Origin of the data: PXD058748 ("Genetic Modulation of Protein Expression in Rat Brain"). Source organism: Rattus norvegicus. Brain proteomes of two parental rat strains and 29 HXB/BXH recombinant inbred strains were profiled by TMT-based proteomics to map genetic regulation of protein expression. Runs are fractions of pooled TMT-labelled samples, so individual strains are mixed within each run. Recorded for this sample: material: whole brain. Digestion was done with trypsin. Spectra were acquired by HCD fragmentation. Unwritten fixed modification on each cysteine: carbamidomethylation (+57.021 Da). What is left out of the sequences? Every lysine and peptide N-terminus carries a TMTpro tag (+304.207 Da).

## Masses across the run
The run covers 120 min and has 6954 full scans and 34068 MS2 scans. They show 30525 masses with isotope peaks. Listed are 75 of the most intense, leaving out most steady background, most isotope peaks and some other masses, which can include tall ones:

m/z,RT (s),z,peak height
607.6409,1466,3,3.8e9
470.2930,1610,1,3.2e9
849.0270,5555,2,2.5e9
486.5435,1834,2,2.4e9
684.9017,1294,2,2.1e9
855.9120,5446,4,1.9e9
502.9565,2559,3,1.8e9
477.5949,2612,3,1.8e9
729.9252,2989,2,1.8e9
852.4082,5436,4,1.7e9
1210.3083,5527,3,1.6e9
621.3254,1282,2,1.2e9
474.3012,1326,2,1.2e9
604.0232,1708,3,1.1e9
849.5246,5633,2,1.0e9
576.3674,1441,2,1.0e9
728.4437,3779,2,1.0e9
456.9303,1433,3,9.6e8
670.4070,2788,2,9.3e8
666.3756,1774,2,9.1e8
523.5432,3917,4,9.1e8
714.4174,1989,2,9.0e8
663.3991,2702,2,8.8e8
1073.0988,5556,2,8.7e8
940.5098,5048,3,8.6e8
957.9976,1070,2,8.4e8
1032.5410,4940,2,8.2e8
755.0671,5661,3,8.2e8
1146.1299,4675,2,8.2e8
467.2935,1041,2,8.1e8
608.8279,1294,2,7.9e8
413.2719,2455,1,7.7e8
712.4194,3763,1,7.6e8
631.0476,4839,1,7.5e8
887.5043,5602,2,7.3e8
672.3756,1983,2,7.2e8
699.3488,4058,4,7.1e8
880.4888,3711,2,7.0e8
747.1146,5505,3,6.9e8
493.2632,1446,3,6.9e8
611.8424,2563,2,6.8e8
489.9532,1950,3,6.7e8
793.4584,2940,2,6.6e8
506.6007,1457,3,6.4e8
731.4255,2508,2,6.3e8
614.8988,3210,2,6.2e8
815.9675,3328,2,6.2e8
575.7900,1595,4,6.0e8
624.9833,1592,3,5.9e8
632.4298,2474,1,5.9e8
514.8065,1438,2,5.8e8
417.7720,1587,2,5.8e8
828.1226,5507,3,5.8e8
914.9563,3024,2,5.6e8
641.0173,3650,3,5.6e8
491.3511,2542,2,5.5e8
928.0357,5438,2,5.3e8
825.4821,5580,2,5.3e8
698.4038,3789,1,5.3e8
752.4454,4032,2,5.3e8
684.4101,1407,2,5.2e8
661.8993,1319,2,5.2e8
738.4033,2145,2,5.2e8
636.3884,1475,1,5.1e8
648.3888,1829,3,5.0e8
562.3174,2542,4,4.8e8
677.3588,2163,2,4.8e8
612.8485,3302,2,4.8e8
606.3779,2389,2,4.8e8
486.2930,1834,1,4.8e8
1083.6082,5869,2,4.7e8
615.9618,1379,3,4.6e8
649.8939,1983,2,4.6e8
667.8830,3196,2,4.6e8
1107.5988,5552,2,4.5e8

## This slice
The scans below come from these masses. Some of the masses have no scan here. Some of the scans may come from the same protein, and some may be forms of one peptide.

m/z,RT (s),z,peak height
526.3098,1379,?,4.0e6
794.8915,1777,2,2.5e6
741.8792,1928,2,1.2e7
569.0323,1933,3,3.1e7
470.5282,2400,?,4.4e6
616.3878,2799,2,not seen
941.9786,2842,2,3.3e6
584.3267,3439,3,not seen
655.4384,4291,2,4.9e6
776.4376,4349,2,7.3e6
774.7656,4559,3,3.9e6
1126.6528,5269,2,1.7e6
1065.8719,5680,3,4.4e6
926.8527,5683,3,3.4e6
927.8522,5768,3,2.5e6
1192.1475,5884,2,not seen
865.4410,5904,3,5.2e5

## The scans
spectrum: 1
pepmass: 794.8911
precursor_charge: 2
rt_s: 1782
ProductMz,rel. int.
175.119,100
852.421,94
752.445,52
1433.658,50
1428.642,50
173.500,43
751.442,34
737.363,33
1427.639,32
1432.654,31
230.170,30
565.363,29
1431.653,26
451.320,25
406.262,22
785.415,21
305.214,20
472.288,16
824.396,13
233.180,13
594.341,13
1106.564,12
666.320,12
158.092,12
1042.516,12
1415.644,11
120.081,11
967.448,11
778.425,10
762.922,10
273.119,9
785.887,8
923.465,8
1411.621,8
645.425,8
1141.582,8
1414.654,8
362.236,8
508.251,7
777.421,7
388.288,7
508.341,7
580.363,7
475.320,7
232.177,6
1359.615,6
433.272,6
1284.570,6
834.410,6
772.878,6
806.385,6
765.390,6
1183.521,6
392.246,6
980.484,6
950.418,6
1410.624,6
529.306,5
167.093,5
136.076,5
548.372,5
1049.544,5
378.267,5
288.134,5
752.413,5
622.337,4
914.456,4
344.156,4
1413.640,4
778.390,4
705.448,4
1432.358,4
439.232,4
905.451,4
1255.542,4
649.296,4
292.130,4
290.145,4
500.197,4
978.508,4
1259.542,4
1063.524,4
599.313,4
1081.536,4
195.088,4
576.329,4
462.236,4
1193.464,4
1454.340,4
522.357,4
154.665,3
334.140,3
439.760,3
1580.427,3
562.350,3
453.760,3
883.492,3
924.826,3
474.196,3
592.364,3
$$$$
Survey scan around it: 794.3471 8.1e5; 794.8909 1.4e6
Fragment ions: 175.119 (y1), 290.145 (y2), 508.251 (y4), 666.320 (y6), 765.390 (y7), 852.421 (y8), 967.448 (y9), 1183.521 (y11), 406.262 (b1), 622.337 (b3), 737.363 (b4), 824.396 (b5), 923.465 (b6), 980.484 (b7), 1081.536 (b8), 1414.654 (b11), 158.092 (y1-NH3), 273.119 (y2-NH3), 344.156 (y3-NH3), 649.296 (y6-NH3), 834.410 (y8-H2O), 950.418 (y9-NH3), 806.385 (b5-H2O), 905.451 (b6-H2O), 1063.524 (b8-H2O), 378.267 (a1), 594.341 (a3), 785.887 (prec-H2O++), 334.140 (int. FAD), 120.081 (F immonium), 305.214 (cleaved tag)
Match: TSEDSVGTFADR (secure, 99%)
Source protein: Protein Shroom2 (Shroom2, Q7TP36)
Probable second peptide in the scan: TTSPATDAGHVQEPSEPSLR [z=3] - 472.288 (y4), 785.415 (y7), 914.456 (y8), 978.508 (b7), 1042.516 (y9), 1049.544 (b8), 1106.564 (b9), 1141.582 (y10)

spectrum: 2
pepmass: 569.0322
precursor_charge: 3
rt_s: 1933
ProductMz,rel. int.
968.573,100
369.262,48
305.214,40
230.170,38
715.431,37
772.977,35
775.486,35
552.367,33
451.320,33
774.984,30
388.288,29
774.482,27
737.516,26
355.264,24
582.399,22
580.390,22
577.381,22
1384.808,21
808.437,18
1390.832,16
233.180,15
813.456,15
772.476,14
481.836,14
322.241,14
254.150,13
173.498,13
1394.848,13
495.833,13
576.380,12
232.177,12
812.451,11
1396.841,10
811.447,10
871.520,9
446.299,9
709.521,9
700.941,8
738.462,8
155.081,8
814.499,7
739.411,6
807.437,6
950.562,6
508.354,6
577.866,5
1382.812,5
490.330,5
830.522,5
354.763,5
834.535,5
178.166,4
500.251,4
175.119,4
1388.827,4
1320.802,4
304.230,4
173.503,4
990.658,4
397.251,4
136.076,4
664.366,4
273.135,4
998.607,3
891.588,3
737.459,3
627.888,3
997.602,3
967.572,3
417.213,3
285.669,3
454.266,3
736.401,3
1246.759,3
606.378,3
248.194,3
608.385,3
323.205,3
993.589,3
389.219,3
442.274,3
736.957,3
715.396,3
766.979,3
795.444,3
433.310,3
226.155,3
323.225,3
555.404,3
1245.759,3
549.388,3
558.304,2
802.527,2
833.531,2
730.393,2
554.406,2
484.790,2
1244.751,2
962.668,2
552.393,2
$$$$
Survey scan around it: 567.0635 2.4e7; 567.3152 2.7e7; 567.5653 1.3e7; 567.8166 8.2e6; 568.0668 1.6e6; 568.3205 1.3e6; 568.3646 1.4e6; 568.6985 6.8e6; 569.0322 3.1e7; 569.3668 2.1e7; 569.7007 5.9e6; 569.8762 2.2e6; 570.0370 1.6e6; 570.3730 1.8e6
Fragment ions: 451.320 (y1), 552.367 (y2), 715.431 (y3), 814.499 (y4), 871.520 (y5), 968.573 (y6), 484.790 (y6++), 737.516 (b1), 369.262 (b1++), 891.588 (b3), 446.299 (b3++), 990.658 (b4), 495.833 (b4++), 627.888 (b6++), 433.310 (y1-H2O), 950.562 (y6-H2O), 709.521 (a1), 962.668 (a4), 254.150 (int. PGV), 417.213 (int. PGVY), 136.076 (Y immonium), 305.214 (cleaved tag)
Match: KPGVYTK (secure, 99%)
Source protein: Trypsin (P00761, Sus scrofa) (or a close relative), a common contaminant

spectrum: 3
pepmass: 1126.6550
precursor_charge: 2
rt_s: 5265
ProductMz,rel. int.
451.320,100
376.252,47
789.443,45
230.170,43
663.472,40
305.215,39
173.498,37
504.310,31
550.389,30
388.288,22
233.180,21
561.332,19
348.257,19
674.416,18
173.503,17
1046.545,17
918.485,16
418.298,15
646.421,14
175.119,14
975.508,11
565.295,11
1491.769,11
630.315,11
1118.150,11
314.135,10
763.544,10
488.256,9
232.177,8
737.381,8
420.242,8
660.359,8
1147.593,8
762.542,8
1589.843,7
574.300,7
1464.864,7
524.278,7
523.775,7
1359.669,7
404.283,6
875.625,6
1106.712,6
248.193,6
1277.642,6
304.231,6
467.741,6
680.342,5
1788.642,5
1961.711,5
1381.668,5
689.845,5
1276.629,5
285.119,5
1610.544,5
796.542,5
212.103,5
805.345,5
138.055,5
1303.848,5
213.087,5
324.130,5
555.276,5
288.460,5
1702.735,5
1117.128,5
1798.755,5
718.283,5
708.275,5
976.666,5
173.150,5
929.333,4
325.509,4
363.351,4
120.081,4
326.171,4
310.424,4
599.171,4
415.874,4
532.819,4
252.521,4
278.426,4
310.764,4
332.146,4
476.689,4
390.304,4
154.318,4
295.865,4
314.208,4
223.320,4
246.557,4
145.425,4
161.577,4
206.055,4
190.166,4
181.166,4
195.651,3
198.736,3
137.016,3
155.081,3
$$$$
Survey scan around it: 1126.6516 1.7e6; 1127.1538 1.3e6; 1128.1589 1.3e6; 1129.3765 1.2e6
Fragment ions: 451.320 (y1), 550.389 (y2), 663.472 (y3), 762.542 (y4), 875.625 (y5), 976.666 (y6), 376.252 (b1), 504.310 (b2), 561.332 (b3), 674.416 (b4), 789.443 (b5), 918.485 (b6), 975.508 (b7), 1046.545 (b8), 1147.593 (b9), 1276.629 (b10), 1589.843 (b13), 1359.669 (b11-H2O), 348.257 (a1), 646.421 (a4), 1118.150 (prec-NH3++), 314.135 (int. TET-H2O), 314.208 (int. TLV), 332.146 (int. TET), 305.215 (cleaved tag), 1277.642 (b10 iso1)
Match: AQGLDEGATETLVLVK (secure, 99%)
Source protein: Inactive tyrosine-protein kinase 7 (Ptk7, A0A8I6ALM9)

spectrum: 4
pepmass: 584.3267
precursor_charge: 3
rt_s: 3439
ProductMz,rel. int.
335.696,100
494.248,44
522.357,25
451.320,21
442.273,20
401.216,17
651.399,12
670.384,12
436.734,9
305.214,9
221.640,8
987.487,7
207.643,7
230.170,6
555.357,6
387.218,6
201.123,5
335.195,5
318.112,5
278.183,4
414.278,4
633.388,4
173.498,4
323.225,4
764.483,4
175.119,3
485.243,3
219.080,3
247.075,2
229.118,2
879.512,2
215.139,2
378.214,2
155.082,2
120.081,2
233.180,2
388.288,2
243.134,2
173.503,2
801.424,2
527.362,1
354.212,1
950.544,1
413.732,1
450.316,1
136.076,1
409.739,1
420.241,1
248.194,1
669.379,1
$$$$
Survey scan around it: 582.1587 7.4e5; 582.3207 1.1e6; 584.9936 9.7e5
Fragment ions: 451.320 (y1), 522.357 (y2), 651.399 (y3), 764.483 (y4), 879.512 (y5), 950.544 (y6), 442.273 (b1), 221.640 (b1++), 555.357 (b2), 278.183 (b2++), 670.384 (b3), 335.696 (b3++), 801.424 (b4), 401.216 (b4++), 436.734 (b5++), 987.487 (b6), 494.248 (b6++), 633.388 (y3-H2O), 485.243 (b6-H2O++), 414.278 (a1), 527.362 (a2), 201.123 (int. LD-CO), 215.139 (int. LE-CO), 219.080 (int. DM-CO), 229.118 (int. LD), 243.134 (int. LE), 247.075 (int. DM), 318.112 (int. DMA), 305.214 (cleaved tag)
Match: HLDMADLEAK (secure, 99%)
Source protein: Glycine C-acetyltransferase (Gcat, A0A0G2K2Q2)

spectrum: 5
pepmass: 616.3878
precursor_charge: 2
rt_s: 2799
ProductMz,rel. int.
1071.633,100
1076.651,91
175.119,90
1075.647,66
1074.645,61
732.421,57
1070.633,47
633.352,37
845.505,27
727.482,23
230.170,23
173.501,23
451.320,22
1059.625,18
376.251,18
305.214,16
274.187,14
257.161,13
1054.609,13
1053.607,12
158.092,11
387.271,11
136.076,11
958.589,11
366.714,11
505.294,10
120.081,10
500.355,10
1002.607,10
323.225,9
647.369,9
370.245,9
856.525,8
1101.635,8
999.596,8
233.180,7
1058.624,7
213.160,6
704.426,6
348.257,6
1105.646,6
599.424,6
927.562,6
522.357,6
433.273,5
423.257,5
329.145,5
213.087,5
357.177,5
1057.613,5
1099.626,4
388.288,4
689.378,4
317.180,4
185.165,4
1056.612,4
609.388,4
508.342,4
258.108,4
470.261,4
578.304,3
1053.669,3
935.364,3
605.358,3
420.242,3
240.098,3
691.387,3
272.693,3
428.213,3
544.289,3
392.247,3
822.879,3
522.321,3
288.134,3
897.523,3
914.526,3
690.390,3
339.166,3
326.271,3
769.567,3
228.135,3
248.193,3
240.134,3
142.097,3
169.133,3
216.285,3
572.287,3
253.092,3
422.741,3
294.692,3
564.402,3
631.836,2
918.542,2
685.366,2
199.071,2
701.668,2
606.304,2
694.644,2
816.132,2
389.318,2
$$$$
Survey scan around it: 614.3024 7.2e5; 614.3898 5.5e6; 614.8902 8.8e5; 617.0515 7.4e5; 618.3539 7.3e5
Fragment ions: 175.119 (y1), 274.187 (y2), 387.271 (y3), 500.355 (y4), 599.424 (y5), 727.482 (y6), 856.525 (y7), 376.251 (b1), 505.294 (b2), 633.352 (b3), 732.421 (b4), 845.505 (b5), 958.589 (b6), 158.092 (y1-NH3), 257.161 (y2-NH3), 370.245 (y3-NH3), 348.257 (a1), 605.358 (a3), 704.426 (a4), 339.166 (int. EQV-H2O), 357.177 (int. EQV), 470.261 (int. EQVI), 305.214 (cleaved tag)
Match: AEQVILVR (secure, 99%)
Source protein: Nectin cell adhesion molecule 2 (Nectin2, Q5FVC5)

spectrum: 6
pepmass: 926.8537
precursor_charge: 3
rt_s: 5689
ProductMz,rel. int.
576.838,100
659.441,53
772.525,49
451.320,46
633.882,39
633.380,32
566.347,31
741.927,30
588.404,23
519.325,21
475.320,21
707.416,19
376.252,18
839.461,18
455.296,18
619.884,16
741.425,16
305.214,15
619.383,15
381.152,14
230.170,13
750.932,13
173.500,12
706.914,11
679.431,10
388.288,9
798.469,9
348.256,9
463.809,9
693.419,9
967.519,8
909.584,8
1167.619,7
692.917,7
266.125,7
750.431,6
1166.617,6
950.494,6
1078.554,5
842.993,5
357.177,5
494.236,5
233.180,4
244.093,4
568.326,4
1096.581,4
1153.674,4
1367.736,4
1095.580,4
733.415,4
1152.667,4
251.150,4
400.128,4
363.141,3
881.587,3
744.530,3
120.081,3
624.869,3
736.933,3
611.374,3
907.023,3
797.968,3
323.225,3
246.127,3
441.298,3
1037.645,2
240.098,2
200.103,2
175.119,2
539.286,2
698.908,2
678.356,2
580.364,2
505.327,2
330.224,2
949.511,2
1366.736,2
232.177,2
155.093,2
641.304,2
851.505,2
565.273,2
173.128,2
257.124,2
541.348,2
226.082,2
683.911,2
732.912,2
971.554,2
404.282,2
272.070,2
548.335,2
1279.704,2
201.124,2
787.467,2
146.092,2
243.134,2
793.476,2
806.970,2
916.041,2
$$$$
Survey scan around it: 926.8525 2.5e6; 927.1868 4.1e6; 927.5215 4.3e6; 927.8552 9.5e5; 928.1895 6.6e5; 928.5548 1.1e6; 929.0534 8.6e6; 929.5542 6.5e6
Fragment ions: 451.320 (y1), 566.347 (y2), 679.431 (y3), 839.461 (y4), 967.519 (y5), 1095.580 (y6), 1166.617 (y7), 1279.704 (y8), 1366.736 (y9), 376.252 (b1), 475.320 (b2), 588.404 (b3), 659.441 (b4), 772.525 (b5), 909.584 (b6), 455.296 (b6++), 1037.645 (b7), 519.325 (b7++), 1152.667 (b8), 576.838 (b8++), 633.380 (b9++), 706.914 (b10++), 750.431 (b11++), 806.970 (b12++), 548.335 (y2-H2O), 949.511 (y5-H2O), 950.494 (y5-NH3), 1078.554 (y6-NH3), 539.286 (y6-H2O++), 568.326 (b8-NH3++), 624.869 (b9-NH3++), 741.425 (b11-H2O++), 797.968 (b12-H2O++), 348.256 (a1), 744.530 (a5), 881.587 (a6), 173.128 (int. SL-CO), 200.103 (int. AQ), 201.124 (int. SL), 244.093 (int. QD), 251.150 (int. LH), 257.124 (int. QQ), 266.125 (int. HQ), 357.177 (int. QDL), 381.152 (int. HQD), 494.236 (int. LHQD), 120.081 (F immonium), 305.214 (cleaved tag), 633.882 (b9++ iso1), 1096.581 (y6 iso1), 1153.674 (b8 iso1), 1167.619 (y7 iso1)
Match: AVLALHQDLFSLAQQCIDK (secure, 99%)
Source protein: Serine/threonine-protein kinase mTOR (Mtor, P42346)

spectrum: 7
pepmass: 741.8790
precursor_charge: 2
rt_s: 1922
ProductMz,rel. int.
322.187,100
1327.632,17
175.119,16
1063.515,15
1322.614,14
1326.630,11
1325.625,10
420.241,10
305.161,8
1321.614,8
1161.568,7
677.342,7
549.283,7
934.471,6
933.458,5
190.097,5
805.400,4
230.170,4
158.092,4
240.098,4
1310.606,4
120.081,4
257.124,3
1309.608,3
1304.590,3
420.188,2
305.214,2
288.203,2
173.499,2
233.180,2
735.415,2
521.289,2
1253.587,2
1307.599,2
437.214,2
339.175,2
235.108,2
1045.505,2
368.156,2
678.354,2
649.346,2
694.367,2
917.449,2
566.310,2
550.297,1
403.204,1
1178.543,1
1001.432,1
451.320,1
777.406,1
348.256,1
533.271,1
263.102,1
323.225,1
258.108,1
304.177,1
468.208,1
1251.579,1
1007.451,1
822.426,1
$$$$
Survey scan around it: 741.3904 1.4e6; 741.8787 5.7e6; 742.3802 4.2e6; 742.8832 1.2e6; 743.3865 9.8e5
Fragment ions: 175.119 (y1), 322.187 (y2), 437.214 (y3), 550.297 (y4), 678.354 (y5), 934.471 (y7), 1063.515 (y8), 420.241 (b1), 549.283 (b2), 677.342 (b3), 805.400 (b4), 933.458 (b5), 1161.568 (b7), 158.092 (y1-NH3), 304.177 (y2-H2O), 305.161 (y2-NH3), 420.188 (y3-NH3), 533.271 (y4-NH3), 917.449 (y7-NH3), 1045.505 (y8-H2O), 521.289 (a2), 649.346 (a3), 777.406 (a4), 235.108 (int. DF-CO), 240.098 (int. EQ-H2O), 257.124 (int. QQ), 258.108 (int. EQ), 263.102 (int. DF), 120.081 (F immonium), 305.214 (cleaved tag)
Match: DEQQQLDFR (secure, 99%)
Source protein: Inactive tyrosine-protein kinase 7 (Ptk7, A0A8I6ALM9)

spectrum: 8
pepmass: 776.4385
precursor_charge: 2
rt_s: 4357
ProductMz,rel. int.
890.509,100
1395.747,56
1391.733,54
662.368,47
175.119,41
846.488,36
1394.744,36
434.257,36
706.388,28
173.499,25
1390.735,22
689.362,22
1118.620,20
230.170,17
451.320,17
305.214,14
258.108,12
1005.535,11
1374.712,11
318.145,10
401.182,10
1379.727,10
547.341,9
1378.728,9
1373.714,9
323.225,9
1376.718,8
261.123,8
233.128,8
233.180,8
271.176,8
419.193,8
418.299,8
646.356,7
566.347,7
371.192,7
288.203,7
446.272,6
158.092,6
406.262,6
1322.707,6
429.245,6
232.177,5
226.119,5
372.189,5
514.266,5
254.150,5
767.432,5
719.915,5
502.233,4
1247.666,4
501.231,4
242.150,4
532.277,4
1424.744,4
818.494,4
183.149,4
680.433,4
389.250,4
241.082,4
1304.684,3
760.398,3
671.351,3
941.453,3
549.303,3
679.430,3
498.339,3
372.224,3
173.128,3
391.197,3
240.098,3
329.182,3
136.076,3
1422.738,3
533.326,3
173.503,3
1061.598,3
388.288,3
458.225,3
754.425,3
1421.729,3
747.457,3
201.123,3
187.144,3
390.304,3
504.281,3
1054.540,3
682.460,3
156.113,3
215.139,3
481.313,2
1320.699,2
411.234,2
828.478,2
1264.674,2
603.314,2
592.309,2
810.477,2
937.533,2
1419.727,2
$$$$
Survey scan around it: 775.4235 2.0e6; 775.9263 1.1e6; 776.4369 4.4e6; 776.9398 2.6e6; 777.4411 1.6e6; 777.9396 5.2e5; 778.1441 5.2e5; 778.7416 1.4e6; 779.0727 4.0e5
Fragment ions: 175.119 (y1), 288.203 (y2), 389.250 (y3), 446.272 (y4), 706.388 (y6), 890.509 (y8), 1005.535 (y9), 1118.620 (y10), 434.257 (b1), 547.341 (b2), 662.368 (b3), 846.488 (b5), 1264.674 (b9), 158.092 (y1-NH3), 271.176 (y2-NH3), 372.224 (y3-NH3), 429.245 (y4-NH3), 592.309 (y5-NH3), 689.362 (y6-NH3), 760.398 (y7-NH3), 828.478 (b5-H2O), 406.262 (a1), 818.494 (a5), 767.432 (prec-H2O++), 187.144 (int. TL-CO), 215.139 (int. TL), 233.128 (int. PY-CO), 261.123 (int. PY), 318.145 (int. PYG), 419.193 (int. PYGT), 532.277 (int. PYGTL), 136.076 (Y immonium), 305.214 (cleaved tag)
Match: ELDLAPYGTLR (secure, 99%)
Source protein: Synaptotagmin-12 (Syt12, P97610)

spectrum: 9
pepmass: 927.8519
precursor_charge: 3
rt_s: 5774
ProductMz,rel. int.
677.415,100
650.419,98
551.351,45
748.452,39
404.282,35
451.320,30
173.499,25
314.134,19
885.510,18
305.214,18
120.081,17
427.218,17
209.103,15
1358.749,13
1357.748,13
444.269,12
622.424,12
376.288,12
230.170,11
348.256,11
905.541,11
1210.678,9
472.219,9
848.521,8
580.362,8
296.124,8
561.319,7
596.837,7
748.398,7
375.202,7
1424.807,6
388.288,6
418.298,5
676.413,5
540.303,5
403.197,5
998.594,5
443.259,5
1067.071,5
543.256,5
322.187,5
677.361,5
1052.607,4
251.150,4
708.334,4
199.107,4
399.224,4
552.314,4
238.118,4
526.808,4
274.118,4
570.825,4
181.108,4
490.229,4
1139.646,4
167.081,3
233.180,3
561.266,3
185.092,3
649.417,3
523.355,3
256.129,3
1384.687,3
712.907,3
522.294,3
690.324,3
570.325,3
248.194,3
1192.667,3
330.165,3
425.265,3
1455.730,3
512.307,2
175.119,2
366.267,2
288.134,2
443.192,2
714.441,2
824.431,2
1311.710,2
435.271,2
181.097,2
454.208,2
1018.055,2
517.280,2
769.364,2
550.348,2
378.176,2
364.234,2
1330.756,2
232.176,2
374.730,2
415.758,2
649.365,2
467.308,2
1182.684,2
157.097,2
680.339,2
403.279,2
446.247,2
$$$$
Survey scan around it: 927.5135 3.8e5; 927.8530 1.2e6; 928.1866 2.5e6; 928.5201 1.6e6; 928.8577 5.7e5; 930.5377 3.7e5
Fragment ions: 451.320 (y1), 580.362 (y2), 677.415 (y3), 748.452 (y4), 374.730 (y4++), 885.510 (y5), 443.259 (y5++), 998.594 (y6), 1424.807 (y10), 712.907 (y10++), 404.282 (b1), 551.351 (b2), 650.419 (b3), 848.521 (b5), 905.541 (b6), 1052.607 (b7), 1139.646 (b8), 1210.678 (b9), 1357.748 (b10), 1192.667 (b9-H2O), 376.288 (a1), 523.355 (a2), 622.424 (a3), 1182.684 (a9), 157.097 (int. PS-CO), 167.081 (int. PS-H2O), 181.097 (int. PT-H2O), 181.108 (int. HA-CO), 185.092 (int. PS), 199.107 (int. PT), 209.103 (int. HA), 238.118 (int. PTG-H2O), 251.150 (int. LH), 256.129 (int. PTG), 296.124 (int. PSE-H2O), 314.134 (int. PSE), 322.187 (int. LHA), 330.165 (int. SEL), 364.234 (int. LLH), 403.197 (int. PTGF), 427.218 (int. PSEL), 435.271 (int. LLHA), 490.229 (int. PTGFS), 540.303 (int. PSELL), 561.266 (int. PTGFSA), 677.361 (int. PSELLH), 120.081 (F immonium), 305.214 (cleaved tag), 1358.749 (b10 iso1)
Match: VFVPTGFSAFPSELLHAPEK (secure, 99%)
Source protein: Epoxide hydrolase 1 (Ephx1, P07687)

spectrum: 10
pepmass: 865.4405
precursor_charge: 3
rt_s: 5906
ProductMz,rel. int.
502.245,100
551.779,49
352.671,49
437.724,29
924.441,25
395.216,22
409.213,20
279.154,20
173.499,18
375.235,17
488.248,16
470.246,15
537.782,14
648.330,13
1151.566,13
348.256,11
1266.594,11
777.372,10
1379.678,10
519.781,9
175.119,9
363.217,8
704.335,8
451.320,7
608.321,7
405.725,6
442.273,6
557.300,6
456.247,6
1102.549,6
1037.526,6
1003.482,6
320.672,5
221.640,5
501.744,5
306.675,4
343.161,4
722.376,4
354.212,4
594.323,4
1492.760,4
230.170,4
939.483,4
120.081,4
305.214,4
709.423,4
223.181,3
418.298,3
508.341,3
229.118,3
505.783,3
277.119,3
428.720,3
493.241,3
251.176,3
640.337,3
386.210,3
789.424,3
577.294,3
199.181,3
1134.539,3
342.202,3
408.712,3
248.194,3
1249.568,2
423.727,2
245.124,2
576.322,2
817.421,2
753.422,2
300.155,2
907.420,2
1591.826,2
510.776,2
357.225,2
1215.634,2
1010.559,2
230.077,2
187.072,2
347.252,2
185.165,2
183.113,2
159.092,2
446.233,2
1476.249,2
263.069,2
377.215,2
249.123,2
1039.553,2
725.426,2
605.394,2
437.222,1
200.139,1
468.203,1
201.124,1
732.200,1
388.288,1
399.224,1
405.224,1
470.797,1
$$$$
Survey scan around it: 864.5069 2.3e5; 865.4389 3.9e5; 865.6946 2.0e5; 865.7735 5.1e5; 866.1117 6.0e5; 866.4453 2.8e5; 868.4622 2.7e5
Fragment ions: 175.119 (y1), 375.235 (y3), 577.294 (y5), 648.330 (y6), 777.372 (y7), 924.441 (y8), 1037.526 (y9), 1151.566 (y10), 1266.594 (y11), 1379.678 (y12), 1492.760 (y13), 1591.826 (y14), 442.273 (b1), 221.640 (b1++), 557.300 (b2), 279.154 (b2++), 704.335 (b3), 352.671 (b3++), 817.421 (b4), 409.213 (b4++), 437.724 (b5++), 1003.482 (b6), 502.245 (b6++), 1102.549 (b7), 551.779 (b7++), 1215.634 (b8), 608.321 (b8++), 722.376 (b10++), 245.124 (y2-NH3), 357.225 (y3-H2O), 907.420 (y8-NH3), 1134.539 (y10-NH3), 1249.568 (y11-NH3), 640.337 (b3-CH4SO), 753.422 (b4-CH4SO), 428.720 (b5-H2O++), 939.483 (b6-CH4SO), 493.241 (b6-H2O++), 789.424 (a4), 183.113 (int. LS-H2O), 187.072 (int. GE), 201.124 (int. LS), 229.118 (int. EV), 230.077 (int. DN), 249.123 (int. FE-CO), 263.069 (int. DM[Oxidation]), 277.119 (int. FE), 300.155 (int. IGE), 342.202 (int. EVI), 343.161 (int. LDN), 399.224 (int. IGEV), 456.247 (int. ILDN), 120.081 (F immonium), 305.214 (cleaved tag)
Match: HDM[Oxidation]IGEVILDNLFEASDLSR (secure, 99%)
Source protein: Synaptotagmin-6 (Syt6, Q62746)

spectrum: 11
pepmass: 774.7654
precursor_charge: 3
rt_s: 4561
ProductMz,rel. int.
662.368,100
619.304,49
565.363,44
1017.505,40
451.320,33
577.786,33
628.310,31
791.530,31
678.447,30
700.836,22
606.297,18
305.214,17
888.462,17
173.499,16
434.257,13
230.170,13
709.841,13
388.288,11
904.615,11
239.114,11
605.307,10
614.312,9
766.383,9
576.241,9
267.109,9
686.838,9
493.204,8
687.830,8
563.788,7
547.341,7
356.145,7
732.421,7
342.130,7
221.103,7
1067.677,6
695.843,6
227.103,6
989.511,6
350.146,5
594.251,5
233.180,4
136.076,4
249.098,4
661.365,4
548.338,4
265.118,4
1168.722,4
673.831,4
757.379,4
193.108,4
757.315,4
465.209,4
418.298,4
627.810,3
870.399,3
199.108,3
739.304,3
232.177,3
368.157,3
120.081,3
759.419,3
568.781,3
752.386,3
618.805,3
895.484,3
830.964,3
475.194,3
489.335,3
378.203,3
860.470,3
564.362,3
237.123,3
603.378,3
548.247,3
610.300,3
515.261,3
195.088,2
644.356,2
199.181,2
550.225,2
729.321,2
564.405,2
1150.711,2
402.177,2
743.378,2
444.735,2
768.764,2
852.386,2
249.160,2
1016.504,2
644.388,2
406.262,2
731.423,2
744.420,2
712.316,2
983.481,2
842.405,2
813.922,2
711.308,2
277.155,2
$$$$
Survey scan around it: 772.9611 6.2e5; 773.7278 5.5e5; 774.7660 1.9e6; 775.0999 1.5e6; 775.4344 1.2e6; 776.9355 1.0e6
Fragment ions: 451.320 (y1), 565.363 (y2), 678.447 (y3), 791.530 (y4), 904.615 (y5), 1067.677 (y6), 1168.722 (y7), 830.964 (y11++), 434.257 (b1), 547.341 (b2), 662.368 (b3), 759.419 (b4), 888.462 (b5), 1017.505 (b6), 577.786 (b7++), 628.310 (b8++), 709.841 (b9++), 766.383 (b10++), 548.338 (y2-NH3), 1150.711 (y7-H2O), 644.388 (y8-H2O++), 644.356 (b3-H2O), 568.781 (b7-H2O++), 619.304 (b8-H2O++), 700.836 (b9-H2O++), 757.379 (b10-H2O++), 813.922 (b11-H2O++), 406.262 (a1), 731.423 (a4), 860.470 (a5), 989.511 (a6), 768.764 (prec-H2O+++), 199.108 (int. PE-CO), 221.103 (int. HT-H2O), 227.103 (int. PE), 237.123 (int. TY-CO), 239.114 (int. HT), 249.098 (int. EH-H2O), 249.160 (int. YI-CO), 265.118 (int. TY), 267.109 (int. EH), 277.155 (int. YI), 342.130 (int. DPE), 350.146 (int. EHT-H2O), 356.145 (int. PEE), 368.157 (int. EHT), 378.203 (int. TYI), 402.177 (int. HTY), 493.204 (int. PEEH), 515.261 (int. HTYI), 594.251 (int. PEEHT), 757.315 (int. PEEHTY), 136.076 (Y immonium), 305.214 (cleaved tag)
Match: ELDPEEHTYILLNK (secure, 99%)
Source protein: Melanoma-associated antigen E1 (Magee1, A1A5P9)

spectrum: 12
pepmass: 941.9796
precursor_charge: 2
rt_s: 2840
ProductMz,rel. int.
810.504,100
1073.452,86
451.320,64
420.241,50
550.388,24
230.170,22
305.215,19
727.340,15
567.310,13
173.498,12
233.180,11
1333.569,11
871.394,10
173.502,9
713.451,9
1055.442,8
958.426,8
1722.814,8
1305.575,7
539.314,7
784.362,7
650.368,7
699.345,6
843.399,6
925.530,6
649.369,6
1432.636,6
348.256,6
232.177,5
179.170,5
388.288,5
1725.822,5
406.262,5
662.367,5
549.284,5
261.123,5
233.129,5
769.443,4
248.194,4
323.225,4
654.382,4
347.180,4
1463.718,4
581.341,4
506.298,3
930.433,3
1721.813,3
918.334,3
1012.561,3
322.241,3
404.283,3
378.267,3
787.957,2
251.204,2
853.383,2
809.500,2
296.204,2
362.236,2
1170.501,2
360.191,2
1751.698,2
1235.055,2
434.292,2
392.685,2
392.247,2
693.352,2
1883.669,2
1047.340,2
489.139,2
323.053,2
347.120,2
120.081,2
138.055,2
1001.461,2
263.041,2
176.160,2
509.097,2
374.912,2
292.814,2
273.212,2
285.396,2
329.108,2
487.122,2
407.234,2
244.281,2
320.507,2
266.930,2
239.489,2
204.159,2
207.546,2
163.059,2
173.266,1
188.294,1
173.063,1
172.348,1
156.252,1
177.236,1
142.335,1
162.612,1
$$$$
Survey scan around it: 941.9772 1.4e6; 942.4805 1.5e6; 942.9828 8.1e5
Fragment ions: 451.320 (y1), 550.388 (y2), 713.451 (y3), 810.504 (y4), 925.530 (y5), 1012.561 (y6), 1463.718 (y10), 420.241 (b1), 567.310 (b2), 727.340 (b3), 784.362 (b4), 871.394 (b5), 958.426 (b6), 1073.452 (b7), 1170.501 (b8), 1333.569 (b9), 1432.636 (b10), 434.292 (y1-NH3), 853.383 (b5-H2O), 1055.442 (b7-H2O), 392.247 (a1), 539.314 (a2), 699.345 (a3), 843.399 (a5), 930.433 (a6), 1305.575 (a9), 233.129 (int. PY-CO), 261.123 (int. PY), 347.120 (int. GSSD), 360.191 (int. PYV), 120.081 (F immonium), 305.215 (cleaved tag)
Match: DFCGSSDPYVK (secure, 99%)
Source protein: Synaptotagmin-6 (Syt6, Q62746)

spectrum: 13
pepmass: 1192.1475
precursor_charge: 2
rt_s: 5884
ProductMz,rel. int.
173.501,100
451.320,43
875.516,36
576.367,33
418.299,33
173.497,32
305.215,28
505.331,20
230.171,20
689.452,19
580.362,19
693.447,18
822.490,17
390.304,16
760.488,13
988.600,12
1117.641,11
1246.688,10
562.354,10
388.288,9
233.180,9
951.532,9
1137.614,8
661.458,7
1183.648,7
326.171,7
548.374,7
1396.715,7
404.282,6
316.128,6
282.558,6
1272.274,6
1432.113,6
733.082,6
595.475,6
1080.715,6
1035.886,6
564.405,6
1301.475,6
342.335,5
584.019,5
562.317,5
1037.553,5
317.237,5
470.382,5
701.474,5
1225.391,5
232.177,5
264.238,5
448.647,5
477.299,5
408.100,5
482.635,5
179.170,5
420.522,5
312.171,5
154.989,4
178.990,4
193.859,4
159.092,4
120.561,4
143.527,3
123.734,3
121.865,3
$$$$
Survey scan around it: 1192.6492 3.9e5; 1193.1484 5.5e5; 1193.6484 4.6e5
Fragment ions: 451.320 (y1), 580.362 (y2), 693.447 (y3), 822.490 (y4), 951.532 (y5), 1137.614 (y6), 418.299 (b1), 505.331 (b2), 576.367 (b3), 689.452 (b4), 760.488 (b5), 875.516 (b6), 988.600 (b7), 1117.641 (b8), 1246.688 (b9), 562.354 (y2-H2O), 390.304 (a1), 548.374 (a3), 661.458 (a4), 316.128 (int. EW), 159.092 (W immonium), 305.215 (cleaved tag)
Match: LSALADLEEWEELEK (secure, 99%)
Source protein: Vacuolar protein sorting-associated protein 16 homolog (Vps16, A6HQ90)

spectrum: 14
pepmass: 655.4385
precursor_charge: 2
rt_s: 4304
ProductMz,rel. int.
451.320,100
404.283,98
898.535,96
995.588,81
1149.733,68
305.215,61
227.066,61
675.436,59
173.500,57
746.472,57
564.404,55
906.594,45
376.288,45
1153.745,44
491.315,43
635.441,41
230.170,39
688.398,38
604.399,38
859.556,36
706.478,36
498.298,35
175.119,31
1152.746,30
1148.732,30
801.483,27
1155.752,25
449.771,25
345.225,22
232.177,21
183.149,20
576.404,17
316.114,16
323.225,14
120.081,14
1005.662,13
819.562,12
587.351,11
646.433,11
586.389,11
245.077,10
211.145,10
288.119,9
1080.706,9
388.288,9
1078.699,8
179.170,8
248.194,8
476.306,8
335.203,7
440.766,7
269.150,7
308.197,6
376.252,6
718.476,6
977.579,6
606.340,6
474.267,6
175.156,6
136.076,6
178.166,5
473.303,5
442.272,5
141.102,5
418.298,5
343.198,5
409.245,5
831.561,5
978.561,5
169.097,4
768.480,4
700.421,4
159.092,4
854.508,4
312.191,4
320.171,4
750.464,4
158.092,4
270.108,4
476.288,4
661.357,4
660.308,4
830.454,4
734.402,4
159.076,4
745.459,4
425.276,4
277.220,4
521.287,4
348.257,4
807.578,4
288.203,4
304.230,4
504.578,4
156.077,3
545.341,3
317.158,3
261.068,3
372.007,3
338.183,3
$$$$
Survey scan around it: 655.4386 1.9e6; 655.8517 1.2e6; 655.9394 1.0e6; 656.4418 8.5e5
Fragment ions: 451.320 (y1), 564.404 (y2), 635.441 (y3), 706.478 (y4), 819.562 (y5), 906.594 (y6), 404.283 (b1), 491.315 (b2), 604.399 (b3), 675.436 (b4), 746.472 (b5), 859.556 (b6), 473.303 (b2-H2O), 586.389 (b3-H2O), 376.288 (a1), 576.404 (a3), 718.476 (a5), 831.561 (a6), 646.433 (prec-H2O++), 343.198 (int. SLAA), 305.215 (cleaved tag)
Match: VSLAALK (favoured, 75%) / VSLAAIK (outside chance, 10%) / something else (outside chance, 15%)
These differ only by I and L, which have the same mass.
Source protein: Protein MON2 homolog (Mon2, D3ZCG3) (or a close relative)

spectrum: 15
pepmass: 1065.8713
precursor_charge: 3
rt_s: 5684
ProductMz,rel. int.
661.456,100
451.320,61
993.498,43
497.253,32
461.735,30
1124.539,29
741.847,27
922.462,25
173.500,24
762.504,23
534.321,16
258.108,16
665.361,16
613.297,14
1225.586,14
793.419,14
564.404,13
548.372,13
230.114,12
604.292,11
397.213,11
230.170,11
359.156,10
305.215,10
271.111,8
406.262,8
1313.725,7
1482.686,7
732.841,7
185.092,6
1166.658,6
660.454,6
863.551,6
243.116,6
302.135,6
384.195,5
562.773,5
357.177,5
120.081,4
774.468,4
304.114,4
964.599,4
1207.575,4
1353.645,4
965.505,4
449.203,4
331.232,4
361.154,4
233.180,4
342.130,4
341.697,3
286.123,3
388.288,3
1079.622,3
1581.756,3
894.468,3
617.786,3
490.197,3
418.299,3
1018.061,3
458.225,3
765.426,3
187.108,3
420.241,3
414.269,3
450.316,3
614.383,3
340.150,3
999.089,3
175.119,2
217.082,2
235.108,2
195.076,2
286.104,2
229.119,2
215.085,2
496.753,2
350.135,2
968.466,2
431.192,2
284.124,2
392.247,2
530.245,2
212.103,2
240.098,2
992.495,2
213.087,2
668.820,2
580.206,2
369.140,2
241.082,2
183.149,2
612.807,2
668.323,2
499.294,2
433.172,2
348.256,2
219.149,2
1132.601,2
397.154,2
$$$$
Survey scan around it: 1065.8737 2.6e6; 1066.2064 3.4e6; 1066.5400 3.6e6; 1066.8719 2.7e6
Fragment ions: 451.320 (y1), 564.404 (y2), 661.456 (y3), 331.232 (y3++), 762.504 (y4), 863.551 (y5), 964.599 (y6), 1079.622 (y7), 1166.658 (y8), 1313.725 (y9), 406.262 (b1), 534.321 (b2), 665.361 (b3), 793.419 (b4), 922.462 (b5), 993.498 (b6), 1124.539 (b7), 1225.586 (b8), 1353.645 (b9), 1482.686 (b10), 1581.756 (b11), 1207.575 (b8-H2O), 765.426 (a4), 894.468 (a5), 965.505 (a6), 187.108 (int. VS), 212.103 (int. TQ-H2O), 217.082 (int. DT), 229.119 (int. EV), 230.114 (int. TQ), 235.108 (int. FS), 240.098 (int. QE-H2O), 258.108 (int. QE), 284.124 (int. VSD-H2O), 286.104 (int. SDT-H2O), 302.135 (int. VSD), 304.114 (int. SDT), 350.135 (int. FSD), 357.177 (int. QEV), 359.156 (int. TQE), 361.154 (int. MTQ), 433.172 (int. EAMT), 449.203 (int. SDVF), 458.225 (int. TQEV), 490.197 (int. MTQE), 120.081 (F immonium), 305.215 (cleaved tag)
Match: TQMQEAMTQEVSDVFSDTTTPIK (secure, 99%)
Source protein: Vinculin (Vcl, P85972)

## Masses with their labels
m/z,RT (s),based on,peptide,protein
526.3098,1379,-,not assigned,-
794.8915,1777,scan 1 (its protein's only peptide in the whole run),TSEDSVGTFADR,Shroom2 (rests on one peptide)
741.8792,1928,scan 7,DEQQQLDFR,Ptk7
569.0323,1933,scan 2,KPGVYTK,"Trypsin (P00761) of Sus scrofa (or a close relative), a contaminant"
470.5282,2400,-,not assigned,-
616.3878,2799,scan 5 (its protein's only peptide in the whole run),AEQVILVR,Nectin2 (rests on one peptide)
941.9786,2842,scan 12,DFCGSSDPYVK,Syt6
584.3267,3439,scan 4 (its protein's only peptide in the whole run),HLDMADLEAK,Gcat (rests on one peptide)
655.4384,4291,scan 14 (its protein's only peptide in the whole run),VSLAALK (I or L uncertain),Mon2 (or a close relative) (rests on one peptide)
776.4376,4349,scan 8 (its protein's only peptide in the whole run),ELDLAPYGTLR,Syt12 (rests on one peptide)
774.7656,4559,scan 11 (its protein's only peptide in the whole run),ELDPEEHTYILLNK,Magee1 (rests on one peptide)
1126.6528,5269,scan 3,AQGLDEGATETLVLVK,Ptk7
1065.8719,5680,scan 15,TQMQEAMTQEVSDVFSDTTTPIK,Vcl
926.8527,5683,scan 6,AVLALHQDLFSLAQQCIDK,Mtor
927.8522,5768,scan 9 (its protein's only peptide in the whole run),VFVPTGFSAFPSELLHAPEK,Ephx1 (rests on one peptide)
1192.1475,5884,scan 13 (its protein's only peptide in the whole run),LSALADLEEWEELEK,Vps16 (rests on one peptide)
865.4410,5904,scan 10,HDM[Oxidation]IGEVILDNLFEASDLSR,Syt6

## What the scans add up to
- Scans 3 and 7: 2 peptides of Inactive tyrosine-protein kinase 7 (Ptk7, A0A8I6ALM9). These scans cover residues 824-839 and 845-853 of its 1079 residues.
- Scans 10 and 12: 2 peptides of Synaptotagmin-6 (Syt6, Q62746). These scans cover residues 261-271 and 326-345 of its 511 residues.